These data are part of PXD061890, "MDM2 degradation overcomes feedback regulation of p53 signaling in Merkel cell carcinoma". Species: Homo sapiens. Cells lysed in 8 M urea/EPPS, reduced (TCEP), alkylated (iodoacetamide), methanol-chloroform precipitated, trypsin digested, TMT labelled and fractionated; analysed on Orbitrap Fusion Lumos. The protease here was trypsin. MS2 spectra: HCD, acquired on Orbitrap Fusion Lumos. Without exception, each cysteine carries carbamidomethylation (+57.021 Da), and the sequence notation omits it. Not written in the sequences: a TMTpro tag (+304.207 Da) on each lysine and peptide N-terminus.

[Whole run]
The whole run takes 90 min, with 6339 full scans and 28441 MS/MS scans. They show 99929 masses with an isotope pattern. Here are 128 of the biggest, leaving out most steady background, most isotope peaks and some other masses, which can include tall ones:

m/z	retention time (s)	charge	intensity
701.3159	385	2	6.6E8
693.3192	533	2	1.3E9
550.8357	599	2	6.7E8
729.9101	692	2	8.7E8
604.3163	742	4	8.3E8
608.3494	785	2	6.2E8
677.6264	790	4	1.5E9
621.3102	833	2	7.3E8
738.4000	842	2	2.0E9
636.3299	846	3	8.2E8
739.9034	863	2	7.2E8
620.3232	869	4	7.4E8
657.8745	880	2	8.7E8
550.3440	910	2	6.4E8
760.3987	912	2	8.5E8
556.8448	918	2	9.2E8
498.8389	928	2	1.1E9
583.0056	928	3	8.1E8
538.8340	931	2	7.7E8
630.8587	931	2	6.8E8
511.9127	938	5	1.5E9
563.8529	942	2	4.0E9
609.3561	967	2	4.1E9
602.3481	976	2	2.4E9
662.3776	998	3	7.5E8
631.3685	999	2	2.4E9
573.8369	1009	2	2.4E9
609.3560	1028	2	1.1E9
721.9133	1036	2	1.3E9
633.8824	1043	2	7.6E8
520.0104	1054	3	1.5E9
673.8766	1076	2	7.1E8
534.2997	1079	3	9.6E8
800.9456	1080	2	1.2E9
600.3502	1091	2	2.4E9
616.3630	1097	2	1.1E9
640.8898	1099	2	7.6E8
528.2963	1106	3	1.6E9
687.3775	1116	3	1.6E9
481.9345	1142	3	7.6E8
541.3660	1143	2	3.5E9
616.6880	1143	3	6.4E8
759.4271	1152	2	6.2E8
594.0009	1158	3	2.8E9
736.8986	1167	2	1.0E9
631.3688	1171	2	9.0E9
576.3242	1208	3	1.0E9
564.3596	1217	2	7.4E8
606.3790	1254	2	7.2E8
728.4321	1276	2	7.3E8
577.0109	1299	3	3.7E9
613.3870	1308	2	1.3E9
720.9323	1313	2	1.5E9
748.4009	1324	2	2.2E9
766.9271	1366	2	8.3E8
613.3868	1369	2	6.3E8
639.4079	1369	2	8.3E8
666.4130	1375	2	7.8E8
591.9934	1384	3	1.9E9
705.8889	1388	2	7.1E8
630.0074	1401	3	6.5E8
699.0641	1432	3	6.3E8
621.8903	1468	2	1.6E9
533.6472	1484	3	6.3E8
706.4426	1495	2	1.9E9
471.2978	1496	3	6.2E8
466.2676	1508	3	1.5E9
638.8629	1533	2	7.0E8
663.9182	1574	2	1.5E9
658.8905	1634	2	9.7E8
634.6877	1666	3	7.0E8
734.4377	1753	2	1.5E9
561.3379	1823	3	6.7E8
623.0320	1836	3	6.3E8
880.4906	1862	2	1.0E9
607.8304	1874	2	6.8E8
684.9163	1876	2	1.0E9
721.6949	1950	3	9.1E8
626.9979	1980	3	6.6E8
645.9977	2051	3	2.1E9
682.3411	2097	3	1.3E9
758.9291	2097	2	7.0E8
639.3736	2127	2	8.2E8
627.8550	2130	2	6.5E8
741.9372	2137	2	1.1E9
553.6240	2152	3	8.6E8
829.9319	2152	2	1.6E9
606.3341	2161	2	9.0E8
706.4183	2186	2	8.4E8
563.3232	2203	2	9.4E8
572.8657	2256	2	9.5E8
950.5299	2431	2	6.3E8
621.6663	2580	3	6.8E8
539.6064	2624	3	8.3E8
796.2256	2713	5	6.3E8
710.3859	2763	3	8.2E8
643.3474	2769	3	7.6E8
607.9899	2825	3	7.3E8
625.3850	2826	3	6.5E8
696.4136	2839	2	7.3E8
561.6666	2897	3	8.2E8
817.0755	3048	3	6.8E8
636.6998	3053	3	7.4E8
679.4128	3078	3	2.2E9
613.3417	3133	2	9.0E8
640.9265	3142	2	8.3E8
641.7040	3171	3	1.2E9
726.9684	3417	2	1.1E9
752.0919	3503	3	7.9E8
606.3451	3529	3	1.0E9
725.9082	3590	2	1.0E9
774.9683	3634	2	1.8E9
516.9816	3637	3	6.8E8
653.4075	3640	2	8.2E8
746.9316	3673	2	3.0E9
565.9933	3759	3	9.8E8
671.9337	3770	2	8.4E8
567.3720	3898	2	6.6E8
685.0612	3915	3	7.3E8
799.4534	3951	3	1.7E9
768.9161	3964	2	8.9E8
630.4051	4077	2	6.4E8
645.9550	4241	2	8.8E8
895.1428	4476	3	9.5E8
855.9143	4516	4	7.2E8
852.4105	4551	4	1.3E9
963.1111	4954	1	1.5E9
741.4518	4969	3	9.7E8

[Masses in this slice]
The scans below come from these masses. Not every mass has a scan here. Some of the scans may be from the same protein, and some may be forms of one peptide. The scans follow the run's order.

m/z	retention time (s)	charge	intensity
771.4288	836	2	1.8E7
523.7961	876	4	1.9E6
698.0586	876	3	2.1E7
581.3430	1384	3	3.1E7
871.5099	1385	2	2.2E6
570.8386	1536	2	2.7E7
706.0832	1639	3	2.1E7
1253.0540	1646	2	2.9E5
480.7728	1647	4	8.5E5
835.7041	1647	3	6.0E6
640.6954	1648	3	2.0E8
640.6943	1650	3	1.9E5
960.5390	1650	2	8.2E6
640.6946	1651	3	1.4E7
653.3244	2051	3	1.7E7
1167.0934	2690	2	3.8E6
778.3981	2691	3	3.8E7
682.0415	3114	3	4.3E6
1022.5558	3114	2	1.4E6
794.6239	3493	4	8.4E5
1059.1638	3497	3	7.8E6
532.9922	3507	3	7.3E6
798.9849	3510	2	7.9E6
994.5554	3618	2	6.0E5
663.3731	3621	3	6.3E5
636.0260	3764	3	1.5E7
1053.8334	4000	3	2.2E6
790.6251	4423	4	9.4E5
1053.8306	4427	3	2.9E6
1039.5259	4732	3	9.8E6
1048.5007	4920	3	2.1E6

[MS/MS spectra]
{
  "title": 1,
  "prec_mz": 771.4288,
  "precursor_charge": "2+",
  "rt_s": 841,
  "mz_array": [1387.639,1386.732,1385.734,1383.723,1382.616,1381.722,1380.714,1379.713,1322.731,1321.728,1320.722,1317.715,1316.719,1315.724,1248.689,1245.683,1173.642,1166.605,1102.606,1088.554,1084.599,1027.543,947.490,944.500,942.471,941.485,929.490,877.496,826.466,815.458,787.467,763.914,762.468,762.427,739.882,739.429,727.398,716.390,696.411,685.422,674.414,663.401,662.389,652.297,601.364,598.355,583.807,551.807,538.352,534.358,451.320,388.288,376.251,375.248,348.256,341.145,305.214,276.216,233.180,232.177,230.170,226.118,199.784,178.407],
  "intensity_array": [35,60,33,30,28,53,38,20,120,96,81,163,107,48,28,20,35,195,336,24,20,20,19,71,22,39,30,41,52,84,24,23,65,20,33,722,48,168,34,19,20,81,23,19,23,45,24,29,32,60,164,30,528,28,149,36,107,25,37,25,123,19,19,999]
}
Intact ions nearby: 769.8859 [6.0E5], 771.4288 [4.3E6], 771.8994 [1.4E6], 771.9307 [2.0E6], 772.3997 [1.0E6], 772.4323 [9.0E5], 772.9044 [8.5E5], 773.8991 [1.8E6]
Top hit: APQDVEM[Oxidation]K (99%)
Protein: 26S proteasome non-ATPase regulatory subunit 3 (PSMD3, O43242) (or a close relative)
Marked peaks: intact tag 305.214, int PQD 341.145, a1 348.256, b1 376.251, y1 451.320, y2-CH4SO 534.358, y7-CH4SO++ 551.807, y7++ 583.807, y2 598.355, b3 601.364, y3-CH4SO 663.401, b4 716.390, y3 727.398, prec-CH4SO++ 739.429, prec-H2O++ 762.427, y4-CH4SO 762.468, a5 787.467, b5 815.458, y4 826.466, y5-CH4SO 877.496, y5 941.485, b6 944.500, b7-CH4SO 1027.543, y7-CH4SO 1102.606, y7 1166.605

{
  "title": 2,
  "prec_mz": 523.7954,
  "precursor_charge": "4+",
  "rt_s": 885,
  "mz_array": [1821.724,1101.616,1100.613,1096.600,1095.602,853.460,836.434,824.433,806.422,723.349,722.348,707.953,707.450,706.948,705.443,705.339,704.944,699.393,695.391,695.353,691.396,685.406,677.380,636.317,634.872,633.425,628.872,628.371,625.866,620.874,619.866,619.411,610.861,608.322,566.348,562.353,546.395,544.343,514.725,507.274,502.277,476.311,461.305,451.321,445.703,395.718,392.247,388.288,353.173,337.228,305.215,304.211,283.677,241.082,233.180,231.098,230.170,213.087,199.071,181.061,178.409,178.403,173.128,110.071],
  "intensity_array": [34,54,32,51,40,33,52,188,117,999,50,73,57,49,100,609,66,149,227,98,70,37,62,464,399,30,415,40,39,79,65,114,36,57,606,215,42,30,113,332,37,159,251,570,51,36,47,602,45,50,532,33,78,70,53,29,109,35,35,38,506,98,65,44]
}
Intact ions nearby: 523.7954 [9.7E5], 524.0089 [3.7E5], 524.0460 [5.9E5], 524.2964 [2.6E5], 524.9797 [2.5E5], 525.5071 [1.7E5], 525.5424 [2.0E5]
Top hit: SDESIKEEDK (99%)
Protein: DNA (cytosine-5)-methyltransferase 1 (DNMT1, P26358)
Marked peaks: y2++ 283.677, intact tag 305.215, b1 392.247, y1 451.321, b2 507.274, int KE-H2O 544.343, int IK 546.395, int KE 562.353, y2 566.348, a3 608.322, y5-H2O++ 619.866, b6-H2O++ 625.866, y5++ 628.872, int SIK 633.425, b6++ 634.872, b3 636.317, y3-H2O 677.380, int KEE 691.396, a4 695.353, y3 695.391, b7++ 699.393, b4-H2O 705.339, b4 723.349, y4-H2O 806.422, y4 824.433, b5 836.434

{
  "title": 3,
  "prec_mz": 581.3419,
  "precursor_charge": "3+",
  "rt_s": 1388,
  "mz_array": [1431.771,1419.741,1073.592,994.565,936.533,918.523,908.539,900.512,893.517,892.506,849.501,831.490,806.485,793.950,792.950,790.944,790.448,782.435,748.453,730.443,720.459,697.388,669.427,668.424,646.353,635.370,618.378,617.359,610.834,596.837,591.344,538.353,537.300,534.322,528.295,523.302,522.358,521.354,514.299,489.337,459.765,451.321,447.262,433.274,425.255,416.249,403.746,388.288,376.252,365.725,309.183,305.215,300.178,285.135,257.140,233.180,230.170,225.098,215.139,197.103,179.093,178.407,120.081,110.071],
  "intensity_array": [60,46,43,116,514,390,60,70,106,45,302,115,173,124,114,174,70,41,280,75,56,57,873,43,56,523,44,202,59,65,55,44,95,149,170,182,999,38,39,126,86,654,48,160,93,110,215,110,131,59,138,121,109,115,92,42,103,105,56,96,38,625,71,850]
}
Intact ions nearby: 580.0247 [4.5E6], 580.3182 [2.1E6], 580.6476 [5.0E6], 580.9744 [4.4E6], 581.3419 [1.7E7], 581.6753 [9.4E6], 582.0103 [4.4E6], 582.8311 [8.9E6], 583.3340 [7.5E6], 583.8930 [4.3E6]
Top hit: QTTITSHFAK (99%)
Protein: DNA (cytosine-5)-methyltransferase 1 (DNMT1, P26358)
Marked peaks: Imm-H 110.071, Imm-F 120.081, int SH-CO 197.103, int TI 215.139, int SH 225.098, int HF-CO 257.140, int HF 285.135, intact tag 305.215, y4++ 403.746, b1 433.274, y5++ 447.262, y1 451.321, y2 522.358, b7-H2O++ 528.295, b2 534.322, b7++ 537.300, b8++ 610.834, b3-H2O 617.359, b3 635.370, b9++ 646.353, y3 669.427, a4 720.459, b4-H2O 730.443, b4 748.453, y4 806.485, b5-H2O 831.490, b5 849.501, y5 893.517, a6 908.539, b6-H2O 918.523, b6 936.533, y6 994.565, b7 1073.592

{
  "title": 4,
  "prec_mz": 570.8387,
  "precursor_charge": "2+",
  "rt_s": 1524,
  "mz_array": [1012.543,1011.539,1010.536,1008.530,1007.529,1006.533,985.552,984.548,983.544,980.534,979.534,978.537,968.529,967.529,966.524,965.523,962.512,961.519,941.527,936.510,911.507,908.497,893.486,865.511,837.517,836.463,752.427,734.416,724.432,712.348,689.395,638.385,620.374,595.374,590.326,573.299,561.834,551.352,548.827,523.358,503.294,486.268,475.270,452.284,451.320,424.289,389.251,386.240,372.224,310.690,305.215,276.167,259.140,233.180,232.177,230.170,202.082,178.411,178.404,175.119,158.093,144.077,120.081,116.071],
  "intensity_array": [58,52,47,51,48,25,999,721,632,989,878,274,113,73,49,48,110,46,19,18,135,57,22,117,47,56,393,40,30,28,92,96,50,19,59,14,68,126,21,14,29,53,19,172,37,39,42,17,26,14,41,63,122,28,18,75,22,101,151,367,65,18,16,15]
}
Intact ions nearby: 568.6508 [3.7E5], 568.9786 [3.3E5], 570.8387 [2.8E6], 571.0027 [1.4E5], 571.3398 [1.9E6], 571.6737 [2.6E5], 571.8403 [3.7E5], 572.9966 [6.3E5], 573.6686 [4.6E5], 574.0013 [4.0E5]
Top hit: FVSNITR (99%)
Protein: DNA (cytosine-5)-methyltransferase 1 (DNMT1, P26358)
Marked peaks: Imm-F 120.081, y1-NH3 158.093, y1 175.119, y2-NH3 259.140, y2 276.167, intact tag 305.215, y3-NH3 372.224, y3 389.251, a1 424.289, b1 452.284, y4-NH3 486.268, y4 503.294, a2 523.358, b2 551.352, prec-H2O++ 561.834, y5-NH3 573.299, y5 590.326, b3-H2O 620.374, b3 638.385, y6 689.395, a4 724.432, b4-H2O 734.416, b4 752.427, a5 837.517, b5 865.511

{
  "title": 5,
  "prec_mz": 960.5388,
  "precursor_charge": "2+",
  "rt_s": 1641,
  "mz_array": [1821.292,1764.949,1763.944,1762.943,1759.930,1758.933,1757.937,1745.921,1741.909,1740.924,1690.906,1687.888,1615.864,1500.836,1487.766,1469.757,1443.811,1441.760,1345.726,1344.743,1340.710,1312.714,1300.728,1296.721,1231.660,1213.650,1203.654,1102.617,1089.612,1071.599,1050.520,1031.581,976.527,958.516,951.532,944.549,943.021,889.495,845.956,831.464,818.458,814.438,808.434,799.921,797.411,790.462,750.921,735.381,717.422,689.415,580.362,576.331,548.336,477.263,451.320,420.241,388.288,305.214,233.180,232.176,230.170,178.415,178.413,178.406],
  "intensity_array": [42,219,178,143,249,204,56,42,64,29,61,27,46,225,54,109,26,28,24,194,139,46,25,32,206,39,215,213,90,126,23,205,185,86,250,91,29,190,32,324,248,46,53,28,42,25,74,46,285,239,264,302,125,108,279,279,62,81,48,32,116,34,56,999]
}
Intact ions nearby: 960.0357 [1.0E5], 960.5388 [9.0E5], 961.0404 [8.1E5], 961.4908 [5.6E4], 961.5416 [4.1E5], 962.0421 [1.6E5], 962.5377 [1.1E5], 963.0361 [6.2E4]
Top hit: DGVIEASINHEK (99%)
Protein: 26S proteasome non-ATPase regulatory subunit 3 (PSMD3, O43242)
Marked peaks: intact tag 305.214, b1 420.241, y1 451.320, b2 477.263, a3 548.336, b3 576.331, y2 580.362, b4 689.415, y3 717.422, b11++ 735.381, y11++ 750.921, a5 790.462, y4-NH3 814.438, b5 818.458, y4 831.464, b6 889.495, y5 944.549, prec-H2O++ 951.532, b7-H2O 958.516, b7 976.527, y6 1031.581, b8-H2O 1071.599, b8 1089.612, y7 1102.617, b9 1203.654, y8-H2O 1213.650, y8 1231.660, a10 1312.714, b10 1340.710, y9 1344.743, a11 1441.760, y10 1443.811, b11 1469.757, y11 1500.836

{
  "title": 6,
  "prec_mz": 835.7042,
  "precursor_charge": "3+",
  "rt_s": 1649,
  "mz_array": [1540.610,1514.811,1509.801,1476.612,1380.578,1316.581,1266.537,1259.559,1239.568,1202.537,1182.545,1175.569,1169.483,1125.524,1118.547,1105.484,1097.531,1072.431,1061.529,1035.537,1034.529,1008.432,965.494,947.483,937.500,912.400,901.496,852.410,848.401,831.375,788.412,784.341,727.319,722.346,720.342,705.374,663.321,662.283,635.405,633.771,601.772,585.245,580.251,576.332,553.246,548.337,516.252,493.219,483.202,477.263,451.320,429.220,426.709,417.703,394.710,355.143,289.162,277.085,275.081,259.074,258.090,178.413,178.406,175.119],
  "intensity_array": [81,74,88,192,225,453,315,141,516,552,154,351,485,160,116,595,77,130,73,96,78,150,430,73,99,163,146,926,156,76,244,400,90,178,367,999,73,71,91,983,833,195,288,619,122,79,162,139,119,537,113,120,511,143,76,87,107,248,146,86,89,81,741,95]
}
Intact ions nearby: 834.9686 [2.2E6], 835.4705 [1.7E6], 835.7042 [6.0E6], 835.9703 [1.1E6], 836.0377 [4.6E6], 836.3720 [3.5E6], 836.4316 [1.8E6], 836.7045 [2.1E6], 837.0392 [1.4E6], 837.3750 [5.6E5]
Top hit: GDVEM[Oxidation]LCGGPPCQGFSGM[Oxidation]NR (99%)
Protein: DNA (cytosine-5)-methyltransferase 1 (DNMT1, P26358)
Marked peaks: y1 175.119, int PC 258.090, int EM[Oxidation]-H2O 259.074, int CGG 275.081, int EM[Oxidation] 277.085, y2 289.162, int PPC 355.143, y4-CH4SO 429.220, b2 477.263, int PPCQ 483.202, y4 493.219, y5-CH4SO 516.252, a3 548.337, y10-CH4SO++ 553.246, b3 576.332, y5 580.251, y10++ 585.245, y11-CH4SO++ 601.772, y11++ 633.771, y12++ 662.283, y6-CH4SO 663.321, b4 705.374, y7-CH4SO 720.342, y6 727.319, y7 784.341, b5-CH4SO 788.412, y8-CH4SO 848.401, b5 852.410, b6-CH4SO 901.496, y8 912.400, a6 937.500, b6-H2O 947.483, b6 965.494, y9-CH4SO 1008.432, b7-CH4SO 1061.529, y9 1072.431, a7 1097.531, y10-CH4SO 1105.484, b8-CH4SO 1118.547, b7 1125.524, y10 1169.483, b9-CH4SO 1175.569, b8 1182.545, y11-CH4SO 1202.537, b9 1239.568, y12-CH4SO 1259.559, y11 1266.537, y13-CH4SO 1316.581, y13 1380.578, y14-CH4SO 1476.612, y14 1540.610

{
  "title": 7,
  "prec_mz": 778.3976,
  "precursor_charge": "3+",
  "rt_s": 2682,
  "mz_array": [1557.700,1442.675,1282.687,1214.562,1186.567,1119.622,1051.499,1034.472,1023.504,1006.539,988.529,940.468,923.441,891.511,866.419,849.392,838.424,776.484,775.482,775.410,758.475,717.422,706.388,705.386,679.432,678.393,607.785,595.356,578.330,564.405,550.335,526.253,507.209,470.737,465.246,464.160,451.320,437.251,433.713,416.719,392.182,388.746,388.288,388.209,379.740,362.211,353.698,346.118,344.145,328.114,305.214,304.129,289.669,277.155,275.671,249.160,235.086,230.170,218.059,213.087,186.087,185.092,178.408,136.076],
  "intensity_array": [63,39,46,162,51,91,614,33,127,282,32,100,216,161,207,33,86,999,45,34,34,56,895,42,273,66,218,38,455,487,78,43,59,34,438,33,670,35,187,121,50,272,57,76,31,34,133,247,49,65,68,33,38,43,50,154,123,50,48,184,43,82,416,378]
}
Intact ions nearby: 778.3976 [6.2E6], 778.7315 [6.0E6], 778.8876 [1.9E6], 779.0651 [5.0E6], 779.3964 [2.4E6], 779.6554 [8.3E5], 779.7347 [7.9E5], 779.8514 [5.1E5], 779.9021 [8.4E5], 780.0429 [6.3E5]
Top hit: CIQCGQYLDDPDLK (99%)
Protein: DNA (cytosine-5)-methyltransferase 1 (DNMT1, P26358)
Marked peaks: Imm-Y 136.076, int DP-CO 185.092, int GQ 186.087, int DP 213.087, int CG 218.059, int YL-CO 249.160, int YL 277.155, intact tag 305.214, int DDP 328.114, int LDD 344.145, int QCG 346.118, y4-H2O++ 379.740, y4++ 388.746, int YLD 392.182, a1 437.251, y1 451.320, b1 465.246, int YLDD 507.209, a2 550.335, y2 564.405, b2 578.330, a3 678.393, y3 679.432, b3 706.388, y4-H2O 758.475, y4 776.484, a4 838.424, b4-NH3 849.392, b4 866.419, y5 891.511, b5 923.441, y6-H2O 988.529, y6 1006.539, a6 1023.504, b6-NH3 1034.472, b6 1051.499, y7 1119.622, a7 1186.567, b7 1214.562, y8 1282.687, b9 1442.675, b10 1557.700

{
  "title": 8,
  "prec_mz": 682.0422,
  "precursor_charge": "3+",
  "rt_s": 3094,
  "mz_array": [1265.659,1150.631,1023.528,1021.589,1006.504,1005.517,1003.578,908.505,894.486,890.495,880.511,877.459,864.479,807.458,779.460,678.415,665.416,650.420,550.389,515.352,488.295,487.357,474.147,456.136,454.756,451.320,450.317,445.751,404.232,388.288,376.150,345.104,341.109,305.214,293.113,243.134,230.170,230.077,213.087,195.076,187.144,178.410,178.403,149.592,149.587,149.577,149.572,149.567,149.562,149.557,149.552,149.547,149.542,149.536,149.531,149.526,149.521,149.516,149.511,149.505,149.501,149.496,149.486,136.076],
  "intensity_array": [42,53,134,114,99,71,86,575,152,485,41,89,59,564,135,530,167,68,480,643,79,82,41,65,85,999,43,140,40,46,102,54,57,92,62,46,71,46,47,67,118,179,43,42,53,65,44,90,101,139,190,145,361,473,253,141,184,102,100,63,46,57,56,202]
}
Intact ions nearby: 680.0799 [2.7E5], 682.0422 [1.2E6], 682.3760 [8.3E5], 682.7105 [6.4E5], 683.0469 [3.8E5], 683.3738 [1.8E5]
Top hit: PLYETIEDNDVK (99%)
Protein: Large ribosomal subunit protein mL65 (MRPS30, Q9NP92)
Marked peaks: Imm-Y 136.076, int DN 230.077, int IE 243.134, int YE 293.113, intact tag 305.214, int DND 345.104, y1 451.320, int EDND 474.147, a2 487.357, b2 515.352, y2 550.389, a3 650.420, y3 665.416, b3 678.415, y4 779.460, b4 807.458, y5-NH3 877.459, a5 880.511, b5-H2O 890.495, y5 894.486, b5 908.505, b6-H2O 1003.578, y6-H2O 1005.517, y6-NH3 1006.504, b6 1021.589, y6 1023.528, b7 1150.631, b8 1265.659

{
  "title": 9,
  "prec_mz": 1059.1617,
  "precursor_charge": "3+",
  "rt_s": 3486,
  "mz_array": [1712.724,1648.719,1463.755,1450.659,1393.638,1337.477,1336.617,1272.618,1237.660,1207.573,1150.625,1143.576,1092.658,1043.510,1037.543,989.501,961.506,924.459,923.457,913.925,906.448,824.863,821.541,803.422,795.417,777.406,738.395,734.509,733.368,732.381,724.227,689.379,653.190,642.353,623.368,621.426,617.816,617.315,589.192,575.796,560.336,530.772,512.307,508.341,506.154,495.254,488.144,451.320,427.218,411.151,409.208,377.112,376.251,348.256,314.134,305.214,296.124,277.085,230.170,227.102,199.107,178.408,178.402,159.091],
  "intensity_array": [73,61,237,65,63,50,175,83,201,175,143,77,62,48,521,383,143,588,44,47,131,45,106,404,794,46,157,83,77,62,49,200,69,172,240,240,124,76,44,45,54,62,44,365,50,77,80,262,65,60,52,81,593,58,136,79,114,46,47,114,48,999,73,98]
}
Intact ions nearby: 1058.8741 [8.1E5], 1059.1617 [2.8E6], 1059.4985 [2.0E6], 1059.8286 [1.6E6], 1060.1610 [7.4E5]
Top hit: APSENWAM[Oxidation]EGGM[Oxidation]DPESLLEGDDGK (99%)
Protein: DNA (cytosine-5)-methyltransferase 1 (DNMT1, P26358)
Marked peaks: Imm-W 159.091, int PE-CO 199.107, int PE 227.102, int M[Oxidation]E 277.085, int PSE-H2O 296.124, intact tag 305.214, int PSE 314.134, a1 348.256, b1 376.251, int GGM[Oxidation]D 377.112, int PESL 427.218, y1 451.320, y2 508.341, b3 560.336, y3 623.368, b4 689.379, y11++ 732.381, y4 738.395, y5-H2O 777.406, y5 795.417, b5 803.422, y6-H2O 906.448, y6 924.459, a6 961.506, b6 989.501, y7 1037.543, b7-NH3 1043.510, b8-CH4SO 1143.576, y8 1150.625, b8 1207.573, y9 1237.660, b9-CH4SO 1272.618, b9 1336.617, b10 1393.638, b11 1450.659, y11 1463.755, b13-CH4SO 1648.719, b13 1712.724

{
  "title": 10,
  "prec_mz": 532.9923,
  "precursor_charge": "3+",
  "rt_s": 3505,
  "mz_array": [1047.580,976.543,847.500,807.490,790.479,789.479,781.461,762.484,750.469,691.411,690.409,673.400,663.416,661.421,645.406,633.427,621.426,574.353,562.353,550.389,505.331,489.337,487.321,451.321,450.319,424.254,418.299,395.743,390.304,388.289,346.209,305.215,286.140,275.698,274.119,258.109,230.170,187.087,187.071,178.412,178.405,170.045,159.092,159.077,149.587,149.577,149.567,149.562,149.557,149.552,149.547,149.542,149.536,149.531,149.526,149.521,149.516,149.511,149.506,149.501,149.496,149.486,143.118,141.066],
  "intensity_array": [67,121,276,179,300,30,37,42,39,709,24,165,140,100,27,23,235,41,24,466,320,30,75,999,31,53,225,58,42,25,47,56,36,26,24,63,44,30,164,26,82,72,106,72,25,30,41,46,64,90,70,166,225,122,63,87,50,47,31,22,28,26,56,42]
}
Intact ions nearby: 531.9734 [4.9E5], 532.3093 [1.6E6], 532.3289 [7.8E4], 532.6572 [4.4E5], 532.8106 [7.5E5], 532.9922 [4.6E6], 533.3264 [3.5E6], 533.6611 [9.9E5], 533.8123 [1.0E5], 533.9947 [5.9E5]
Top hit: ISWVGEAVK (99%)
Protein: DNA (cytosine-5)-methyltransferase 1 (DNMT1, P26358)
Marked peaks: int GE-CO 159.077, Imm-W 159.092, int GE 187.071, int GEA 258.109, int SW 274.119, y2++ 275.698, int VGE 286.140, intact tag 305.215, a1 390.304, b1 418.299, y1 451.321, b2-H2O 487.321, b2 505.331, y2 550.389, y3 621.426, a3 663.416, b3-H2O 673.400, b3 691.411, y4 750.469, a4 762.484, y5-H2O 789.479, b4 790.479, y5 807.490, b5 847.500, b6 976.543, b7 1047.580

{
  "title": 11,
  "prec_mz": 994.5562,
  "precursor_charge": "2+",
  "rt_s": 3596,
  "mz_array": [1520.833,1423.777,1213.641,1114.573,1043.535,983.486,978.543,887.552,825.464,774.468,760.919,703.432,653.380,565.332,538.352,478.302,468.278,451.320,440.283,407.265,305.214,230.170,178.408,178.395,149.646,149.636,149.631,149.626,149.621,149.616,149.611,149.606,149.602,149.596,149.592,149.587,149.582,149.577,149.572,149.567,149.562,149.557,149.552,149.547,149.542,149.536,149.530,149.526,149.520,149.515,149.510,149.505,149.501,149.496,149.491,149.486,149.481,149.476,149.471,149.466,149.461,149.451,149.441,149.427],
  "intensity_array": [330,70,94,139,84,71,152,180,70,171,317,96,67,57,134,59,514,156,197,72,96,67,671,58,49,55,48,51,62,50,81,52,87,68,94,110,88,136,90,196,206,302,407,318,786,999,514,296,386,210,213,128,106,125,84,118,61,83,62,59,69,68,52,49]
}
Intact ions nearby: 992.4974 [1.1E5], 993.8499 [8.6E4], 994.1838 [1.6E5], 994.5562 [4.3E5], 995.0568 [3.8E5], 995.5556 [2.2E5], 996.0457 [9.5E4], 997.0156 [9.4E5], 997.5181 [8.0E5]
Top hit: YPPIVASMTADSK (99%)
Protein: Large ribosomal subunit protein mL65 (MRPS30, Q9NP92)
Marked peaks: intact tag 305.214, int PPIV 407.265, a1 440.283, y1 451.320, b1 468.278, int PPIVA 478.302, y2 538.352, b2 565.332, y3 653.380, y12++ 760.919, y5 825.464, y7 1043.535, y8 1114.573, y9 1213.641, y11 1423.777, y12 1520.833

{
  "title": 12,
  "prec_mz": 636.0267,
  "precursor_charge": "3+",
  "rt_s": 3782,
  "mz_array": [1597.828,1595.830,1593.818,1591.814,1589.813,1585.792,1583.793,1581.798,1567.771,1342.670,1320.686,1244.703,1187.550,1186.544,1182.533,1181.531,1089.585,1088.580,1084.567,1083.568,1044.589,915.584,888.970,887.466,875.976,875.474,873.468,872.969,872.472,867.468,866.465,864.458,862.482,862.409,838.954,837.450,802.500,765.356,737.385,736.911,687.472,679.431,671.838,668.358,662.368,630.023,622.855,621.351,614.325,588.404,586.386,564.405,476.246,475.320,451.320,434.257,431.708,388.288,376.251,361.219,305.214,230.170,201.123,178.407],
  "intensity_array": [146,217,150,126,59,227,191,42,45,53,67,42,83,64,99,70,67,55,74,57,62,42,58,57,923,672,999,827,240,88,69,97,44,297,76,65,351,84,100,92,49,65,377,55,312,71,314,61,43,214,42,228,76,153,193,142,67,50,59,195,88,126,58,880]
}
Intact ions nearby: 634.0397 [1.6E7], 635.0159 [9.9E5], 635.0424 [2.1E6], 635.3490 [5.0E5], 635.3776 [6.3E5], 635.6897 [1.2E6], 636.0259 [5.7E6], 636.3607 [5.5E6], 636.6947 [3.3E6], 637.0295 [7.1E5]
Top hit: ELDTVTLEDIK with a sodium ion in place of a proton (+21.982 Da) (unlocalised) (40%)
Protein: 26S proteasome non-ATPase regulatory subunit 3 (PSMD3, O43242), if the peptide is right
Marked peaks: intact tag 305.214, b1 434.257, y1 451.320, y2 564.405, y8++ 622.855, prec-H2O+++ 630.023, b3 662.368, y3 679.431, y10++ 736.911, b5 862.482, y6 1044.589, y8 1244.703, b9 1342.670

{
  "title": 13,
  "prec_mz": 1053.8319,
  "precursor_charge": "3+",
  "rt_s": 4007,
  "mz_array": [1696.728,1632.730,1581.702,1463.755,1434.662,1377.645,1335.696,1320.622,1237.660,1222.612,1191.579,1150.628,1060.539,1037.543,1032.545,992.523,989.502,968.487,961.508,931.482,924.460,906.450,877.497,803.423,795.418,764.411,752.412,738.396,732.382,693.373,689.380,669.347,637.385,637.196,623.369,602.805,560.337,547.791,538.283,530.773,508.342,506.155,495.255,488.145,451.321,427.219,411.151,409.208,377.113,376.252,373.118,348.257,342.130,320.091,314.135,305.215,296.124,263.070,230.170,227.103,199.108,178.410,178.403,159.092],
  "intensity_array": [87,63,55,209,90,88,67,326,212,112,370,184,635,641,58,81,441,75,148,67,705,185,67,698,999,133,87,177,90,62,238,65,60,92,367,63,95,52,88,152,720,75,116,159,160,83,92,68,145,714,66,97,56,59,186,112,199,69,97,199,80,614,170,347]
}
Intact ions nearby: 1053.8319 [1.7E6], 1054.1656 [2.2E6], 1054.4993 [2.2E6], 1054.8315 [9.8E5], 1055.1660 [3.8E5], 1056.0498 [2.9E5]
Compared with scan 9, the neutral mass is about 15.99 Da lighter. Recurring here: scan 9's y4, y5, y6, y7, y8, y9, y11 and y11++. Shifted by that mass: that scan's b8 to 1191.579, b9 to 1320.622, b10 to 1377.645, b11 to 1434.662, b13 to 1696.728.
Top hit: APSENWAMEGGM[Oxidation]DPESLLEGDDGK (99%)
Protein: DNA (cytosine-5)-methyltransferase 1 (DNMT1, P26358)
Marked peaks: Imm-W 159.092, int PE-CO 199.108, int PE 227.103, int M[Oxidation]D 263.070, int PSE-H2O 296.124, intact tag 305.215, int PSE 314.135, int GM[Oxidation]D 320.091, int DPE 342.130, a1 348.257, b1 376.252, int GGM[Oxidation]D 377.113, int PESL 427.219, y1 451.321, y2 508.342, b3 560.337, y3 623.369, int PESLLE 669.347, b4 689.380, y11++ 732.382, y4 738.396, y5 795.418, b5 803.423, y6-H2O 906.450, y6 924.460, a6 961.508, b6 989.502, a7 1032.545, y7 1037.543, b7 1060.539, y8 1150.628, b8 1191.579, y9 1237.660, b9 1320.622, b10 1377.645, b11 1434.662, y11 1463.755, b12 1581.702, b13-CH4SO 1632.730, b13 1696.728
Probably mixed in: VSSDALDTELLTM[Oxidation]TDMM[Oxidation]SEDEGK, 3+, precursor 1053.50. Ions: y3 637.385, b4 693.373, y4 752.412, b5 764.411, b6 877.497, y6 968.487, b7 992.523, b9 1222.612, b10 1335.696

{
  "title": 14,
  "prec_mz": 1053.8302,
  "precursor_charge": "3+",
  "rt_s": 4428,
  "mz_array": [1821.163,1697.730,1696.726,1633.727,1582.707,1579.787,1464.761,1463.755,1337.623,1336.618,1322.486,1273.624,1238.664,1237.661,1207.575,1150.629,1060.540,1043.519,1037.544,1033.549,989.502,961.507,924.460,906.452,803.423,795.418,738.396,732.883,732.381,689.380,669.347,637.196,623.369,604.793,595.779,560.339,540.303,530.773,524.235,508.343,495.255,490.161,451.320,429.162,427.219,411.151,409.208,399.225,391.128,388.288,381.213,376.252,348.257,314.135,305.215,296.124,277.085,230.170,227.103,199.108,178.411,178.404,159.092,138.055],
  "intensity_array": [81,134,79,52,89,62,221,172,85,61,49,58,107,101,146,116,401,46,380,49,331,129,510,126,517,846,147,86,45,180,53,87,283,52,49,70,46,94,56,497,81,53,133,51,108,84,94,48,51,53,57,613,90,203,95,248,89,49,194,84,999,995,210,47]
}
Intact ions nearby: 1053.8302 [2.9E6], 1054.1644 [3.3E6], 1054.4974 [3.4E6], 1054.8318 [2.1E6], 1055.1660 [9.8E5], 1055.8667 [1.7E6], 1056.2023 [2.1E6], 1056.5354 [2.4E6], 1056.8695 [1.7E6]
The same precursor as scan 13, but 7 min later. A modification may sit on another residue here, which would move the fragments between the two sites. Shared peaks include scan 13's y4, y5, y6, y7, y8, y9, y11 and y11++.
Top hit: APSENWAM[Oxidation]EGGMDPESLLEGDDGK (99%)
Protein: DNA (cytosine-5)-methyltransferase 1 (DNMT1, P26358)
Marked peaks: Imm-W 159.092, int PE-CO 199.108, int PE 227.103, int M[Oxidation]E 277.085, int PSE-H2O 296.124, intact tag 305.215, int PSE 314.135, a1 348.257, b1 376.252, int M[Oxidation]EGG 391.128, int PESL 427.219, int DPES 429.162, y1 451.320, y2 508.343, int PESLL 540.303, b3 560.339, y3 623.369, int PESLLE 669.347, b4 689.380, y11++ 732.381, y4 738.396, y5 795.418, b5 803.423, y6-H2O 906.452, y6 924.460, a6 961.507, b6 989.502, y7 1037.544, b7-NH3 1043.519, b7 1060.540, y8 1150.629, b8 1207.575, y9 1237.661, y9 M+1 1238.664, b9 1336.618, b9 M+1 1337.623, y11 1463.755, y11 M+1 1464.761, b13 1696.726, b13 M+1 1697.730

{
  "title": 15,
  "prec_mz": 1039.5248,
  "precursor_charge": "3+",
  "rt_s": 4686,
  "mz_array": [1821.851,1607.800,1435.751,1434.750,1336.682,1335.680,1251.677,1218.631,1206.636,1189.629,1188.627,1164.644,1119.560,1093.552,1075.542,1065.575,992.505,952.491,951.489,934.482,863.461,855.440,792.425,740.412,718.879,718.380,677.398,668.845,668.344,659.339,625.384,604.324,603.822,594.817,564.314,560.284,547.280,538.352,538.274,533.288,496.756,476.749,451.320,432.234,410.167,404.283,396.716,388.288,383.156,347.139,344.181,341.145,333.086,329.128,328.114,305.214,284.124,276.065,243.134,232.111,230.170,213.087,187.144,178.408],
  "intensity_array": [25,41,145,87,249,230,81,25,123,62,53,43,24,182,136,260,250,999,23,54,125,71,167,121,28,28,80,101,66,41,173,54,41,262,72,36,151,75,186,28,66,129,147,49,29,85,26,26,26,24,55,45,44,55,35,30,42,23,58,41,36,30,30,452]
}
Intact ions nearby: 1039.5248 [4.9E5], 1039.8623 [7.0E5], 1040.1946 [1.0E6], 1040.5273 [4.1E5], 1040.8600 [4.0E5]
Top hit: VCIDAETLEVGDCVSVIPDDSSK (99%)
Protein: DNA (cytosine-5)-methyltransferase 1 (DNMT1, P26358)
Marked peaks: int PD 213.087, int LE 243.134, int DC 276.065, intact tag 305.214, int PDD 328.114, int CVS-H2O 329.128, int GDC 333.086, int ETL 344.181, int CVS 347.139, b1 404.283, y1 451.320, y6++ 476.749, y7++ 533.288, y2 538.352, b2 564.314, y3 625.384, b3 677.398, y4 740.412, b4 792.425, y5 855.440, b5 863.461, y6-H2O 934.482, y6 952.491, b6 992.505, y7 1065.575, b7-H2O 1075.542, b7 1093.552, y8 1164.644, b8-H2O 1188.627, b8-H2O M+1 1189.629, b8 1206.636, y9 1251.677, b9 1335.680, b9 M+1 1336.682, b10 1434.750, b10 M+1 1435.751, y12-H2O 1607.800

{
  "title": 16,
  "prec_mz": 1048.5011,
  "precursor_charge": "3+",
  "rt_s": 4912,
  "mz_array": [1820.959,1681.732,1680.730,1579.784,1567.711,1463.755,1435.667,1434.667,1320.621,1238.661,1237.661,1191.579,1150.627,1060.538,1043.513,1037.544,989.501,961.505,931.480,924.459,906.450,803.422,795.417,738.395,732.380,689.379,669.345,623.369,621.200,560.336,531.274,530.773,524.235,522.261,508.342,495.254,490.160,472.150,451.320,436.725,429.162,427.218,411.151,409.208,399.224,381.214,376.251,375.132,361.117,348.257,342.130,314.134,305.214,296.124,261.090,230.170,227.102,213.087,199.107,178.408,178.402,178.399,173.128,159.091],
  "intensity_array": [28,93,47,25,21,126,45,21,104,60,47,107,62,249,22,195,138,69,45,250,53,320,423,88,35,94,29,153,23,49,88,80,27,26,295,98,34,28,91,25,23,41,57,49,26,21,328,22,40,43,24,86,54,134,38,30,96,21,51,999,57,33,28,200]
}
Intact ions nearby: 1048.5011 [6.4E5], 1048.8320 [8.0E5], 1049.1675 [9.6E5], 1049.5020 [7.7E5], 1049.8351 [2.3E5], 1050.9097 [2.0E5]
Relative to scan 14, this peptide measures about 15.99 Da lighter. The peaks in common include that scan's y4, y5, y6, y7, y8, y9, y11 and y11++. Moved by the same mass: that scan's b8 to 1191.579, b9 to 1320.621, b13 to 1680.730.
Top hit: APSENWAMEGGMDPESLLEGDDGK (99%)
Protein: DNA (cytosine-5)-methyltransferase 1 (DNMT1, P26358)
Marked peaks: Imm-W 159.091, int PE-CO 199.107, int DP 213.087, int PE 227.102, int ME 261.090, int PSE-H2O 296.124, intact tag 305.214, int PSE 314.134, int DPE 342.130, a1 348.257, int GGMD 361.117, int MEGG 375.132, b1 376.251, int PESL 427.218, int DPES 429.162, y1 451.320, y2 508.342, b3 560.336, y3 623.369, int PESLLE 669.345, b4 689.379, y11++ 732.380, y4 738.395, y5 795.417, b5 803.422, y6-H2O 906.450, y6 924.459, a6 961.505, b6 989.501, y7 1037.544, b7-NH3 1043.513, b7 1060.538, y8 1150.627, b8 1191.579, y9 1237.661, y9 M+1 1238.661, b9 1320.621, b11 1434.667, y11 1463.755, b13 1680.730, b13 M+1 1681.732

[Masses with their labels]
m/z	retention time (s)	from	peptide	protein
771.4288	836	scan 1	APQDVEM[Oxidation]K	PSMD3 (or a close relative)
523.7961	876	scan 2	SDESIKEEDK	DNMT1
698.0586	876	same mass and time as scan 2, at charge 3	SDESIKEEDK	DNMT1
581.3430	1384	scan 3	QTTITSHFAK	DNMT1
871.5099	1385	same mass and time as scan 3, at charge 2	QTTITSHFAK	DNMT1
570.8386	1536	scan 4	FVSNITR	DNMT1
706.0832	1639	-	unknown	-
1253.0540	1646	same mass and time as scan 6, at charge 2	GDVEM[Oxidation]LCGGPPCQGFSGM[Oxidation]NR	DNMT1
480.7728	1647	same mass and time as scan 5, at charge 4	DGVIEASINHEK	PSMD3
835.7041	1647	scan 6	GDVEM[Oxidation]LCGGPPCQGFSGM[Oxidation]NR	DNMT1
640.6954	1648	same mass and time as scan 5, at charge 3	DGVIEASINHEK	PSMD3
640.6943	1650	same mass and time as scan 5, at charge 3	DGVIEASINHEK	PSMD3
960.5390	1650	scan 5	DGVIEASINHEK	PSMD3
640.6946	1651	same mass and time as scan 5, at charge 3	DGVIEASINHEK	PSMD3
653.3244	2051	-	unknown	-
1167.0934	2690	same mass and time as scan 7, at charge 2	CIQCGQYLDDPDLK	DNMT1
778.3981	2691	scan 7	CIQCGQYLDDPDLK	DNMT1
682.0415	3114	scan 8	PLYETIEDNDVK	MRPS30
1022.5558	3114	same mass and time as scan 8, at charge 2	PLYETIEDNDVK	MRPS30
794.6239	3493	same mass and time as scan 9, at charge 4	APSENWAM[Oxidation]EGGM[Oxidation]DPESLLEGDDGK	DNMT1
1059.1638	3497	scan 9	APSENWAM[Oxidation]EGGM[Oxidation]DPESLLEGDDGK	DNMT1
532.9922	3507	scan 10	ISWVGEAVK	DNMT1
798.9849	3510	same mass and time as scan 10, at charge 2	ISWVGEAVK	DNMT1
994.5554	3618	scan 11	YPPIVASMTADSK	MRPS30
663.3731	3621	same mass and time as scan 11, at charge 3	YPPIVASMTADSK	MRPS30
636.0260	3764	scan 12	ELDTVTLEDIK + a sodium ion in place of a proton (+21.982 Da) (site open) (only a guess)	PSMD3, if the peptide is right
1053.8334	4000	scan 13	APSENWAMEGGM[Oxidation]DPESLLEGDDGK	DNMT1
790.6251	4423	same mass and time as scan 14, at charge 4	APSENWAM[Oxidation]EGGMDPESLLEGDDGK	DNMT1
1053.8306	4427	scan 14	APSENWAM[Oxidation]EGGMDPESLLEGDDGK	DNMT1
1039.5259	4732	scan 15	VCIDAETLEVGDCVSVIPDDSSK	DNMT1
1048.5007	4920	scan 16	APSENWAMEGGMDPESLLEGDDGK	DNMT1

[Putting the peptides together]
- Scans 1 and 5: 2 peptides of 26S proteasome non-ATPase regulatory subunit 3 (PSMD3, O43242). These scans cover residues 31-38 and 444-455 of its 534 residues. 1 of the peptides could also come from a close relative. Scan 12 may belong here too.
- Scans 2, 3, 4, 6, 7, 9, 10, 13, 14, 15 and 16: 8 peptides of DNA (cytosine-5)-methyltransferase 1 (DNMT1, P26358). These scans cover residues 164-173, 189-198, 353-366, 731-739, 750-772, 838-861, 1215-1234 and 1350-1356 of its 1616 residues.
- Scans 8 and 11: 2 peptides of Large ribosomal subunit protein mL65 (MRPS30, Q9NP92). These scans cover residues 44-56 and 400-411 of its 439 residues.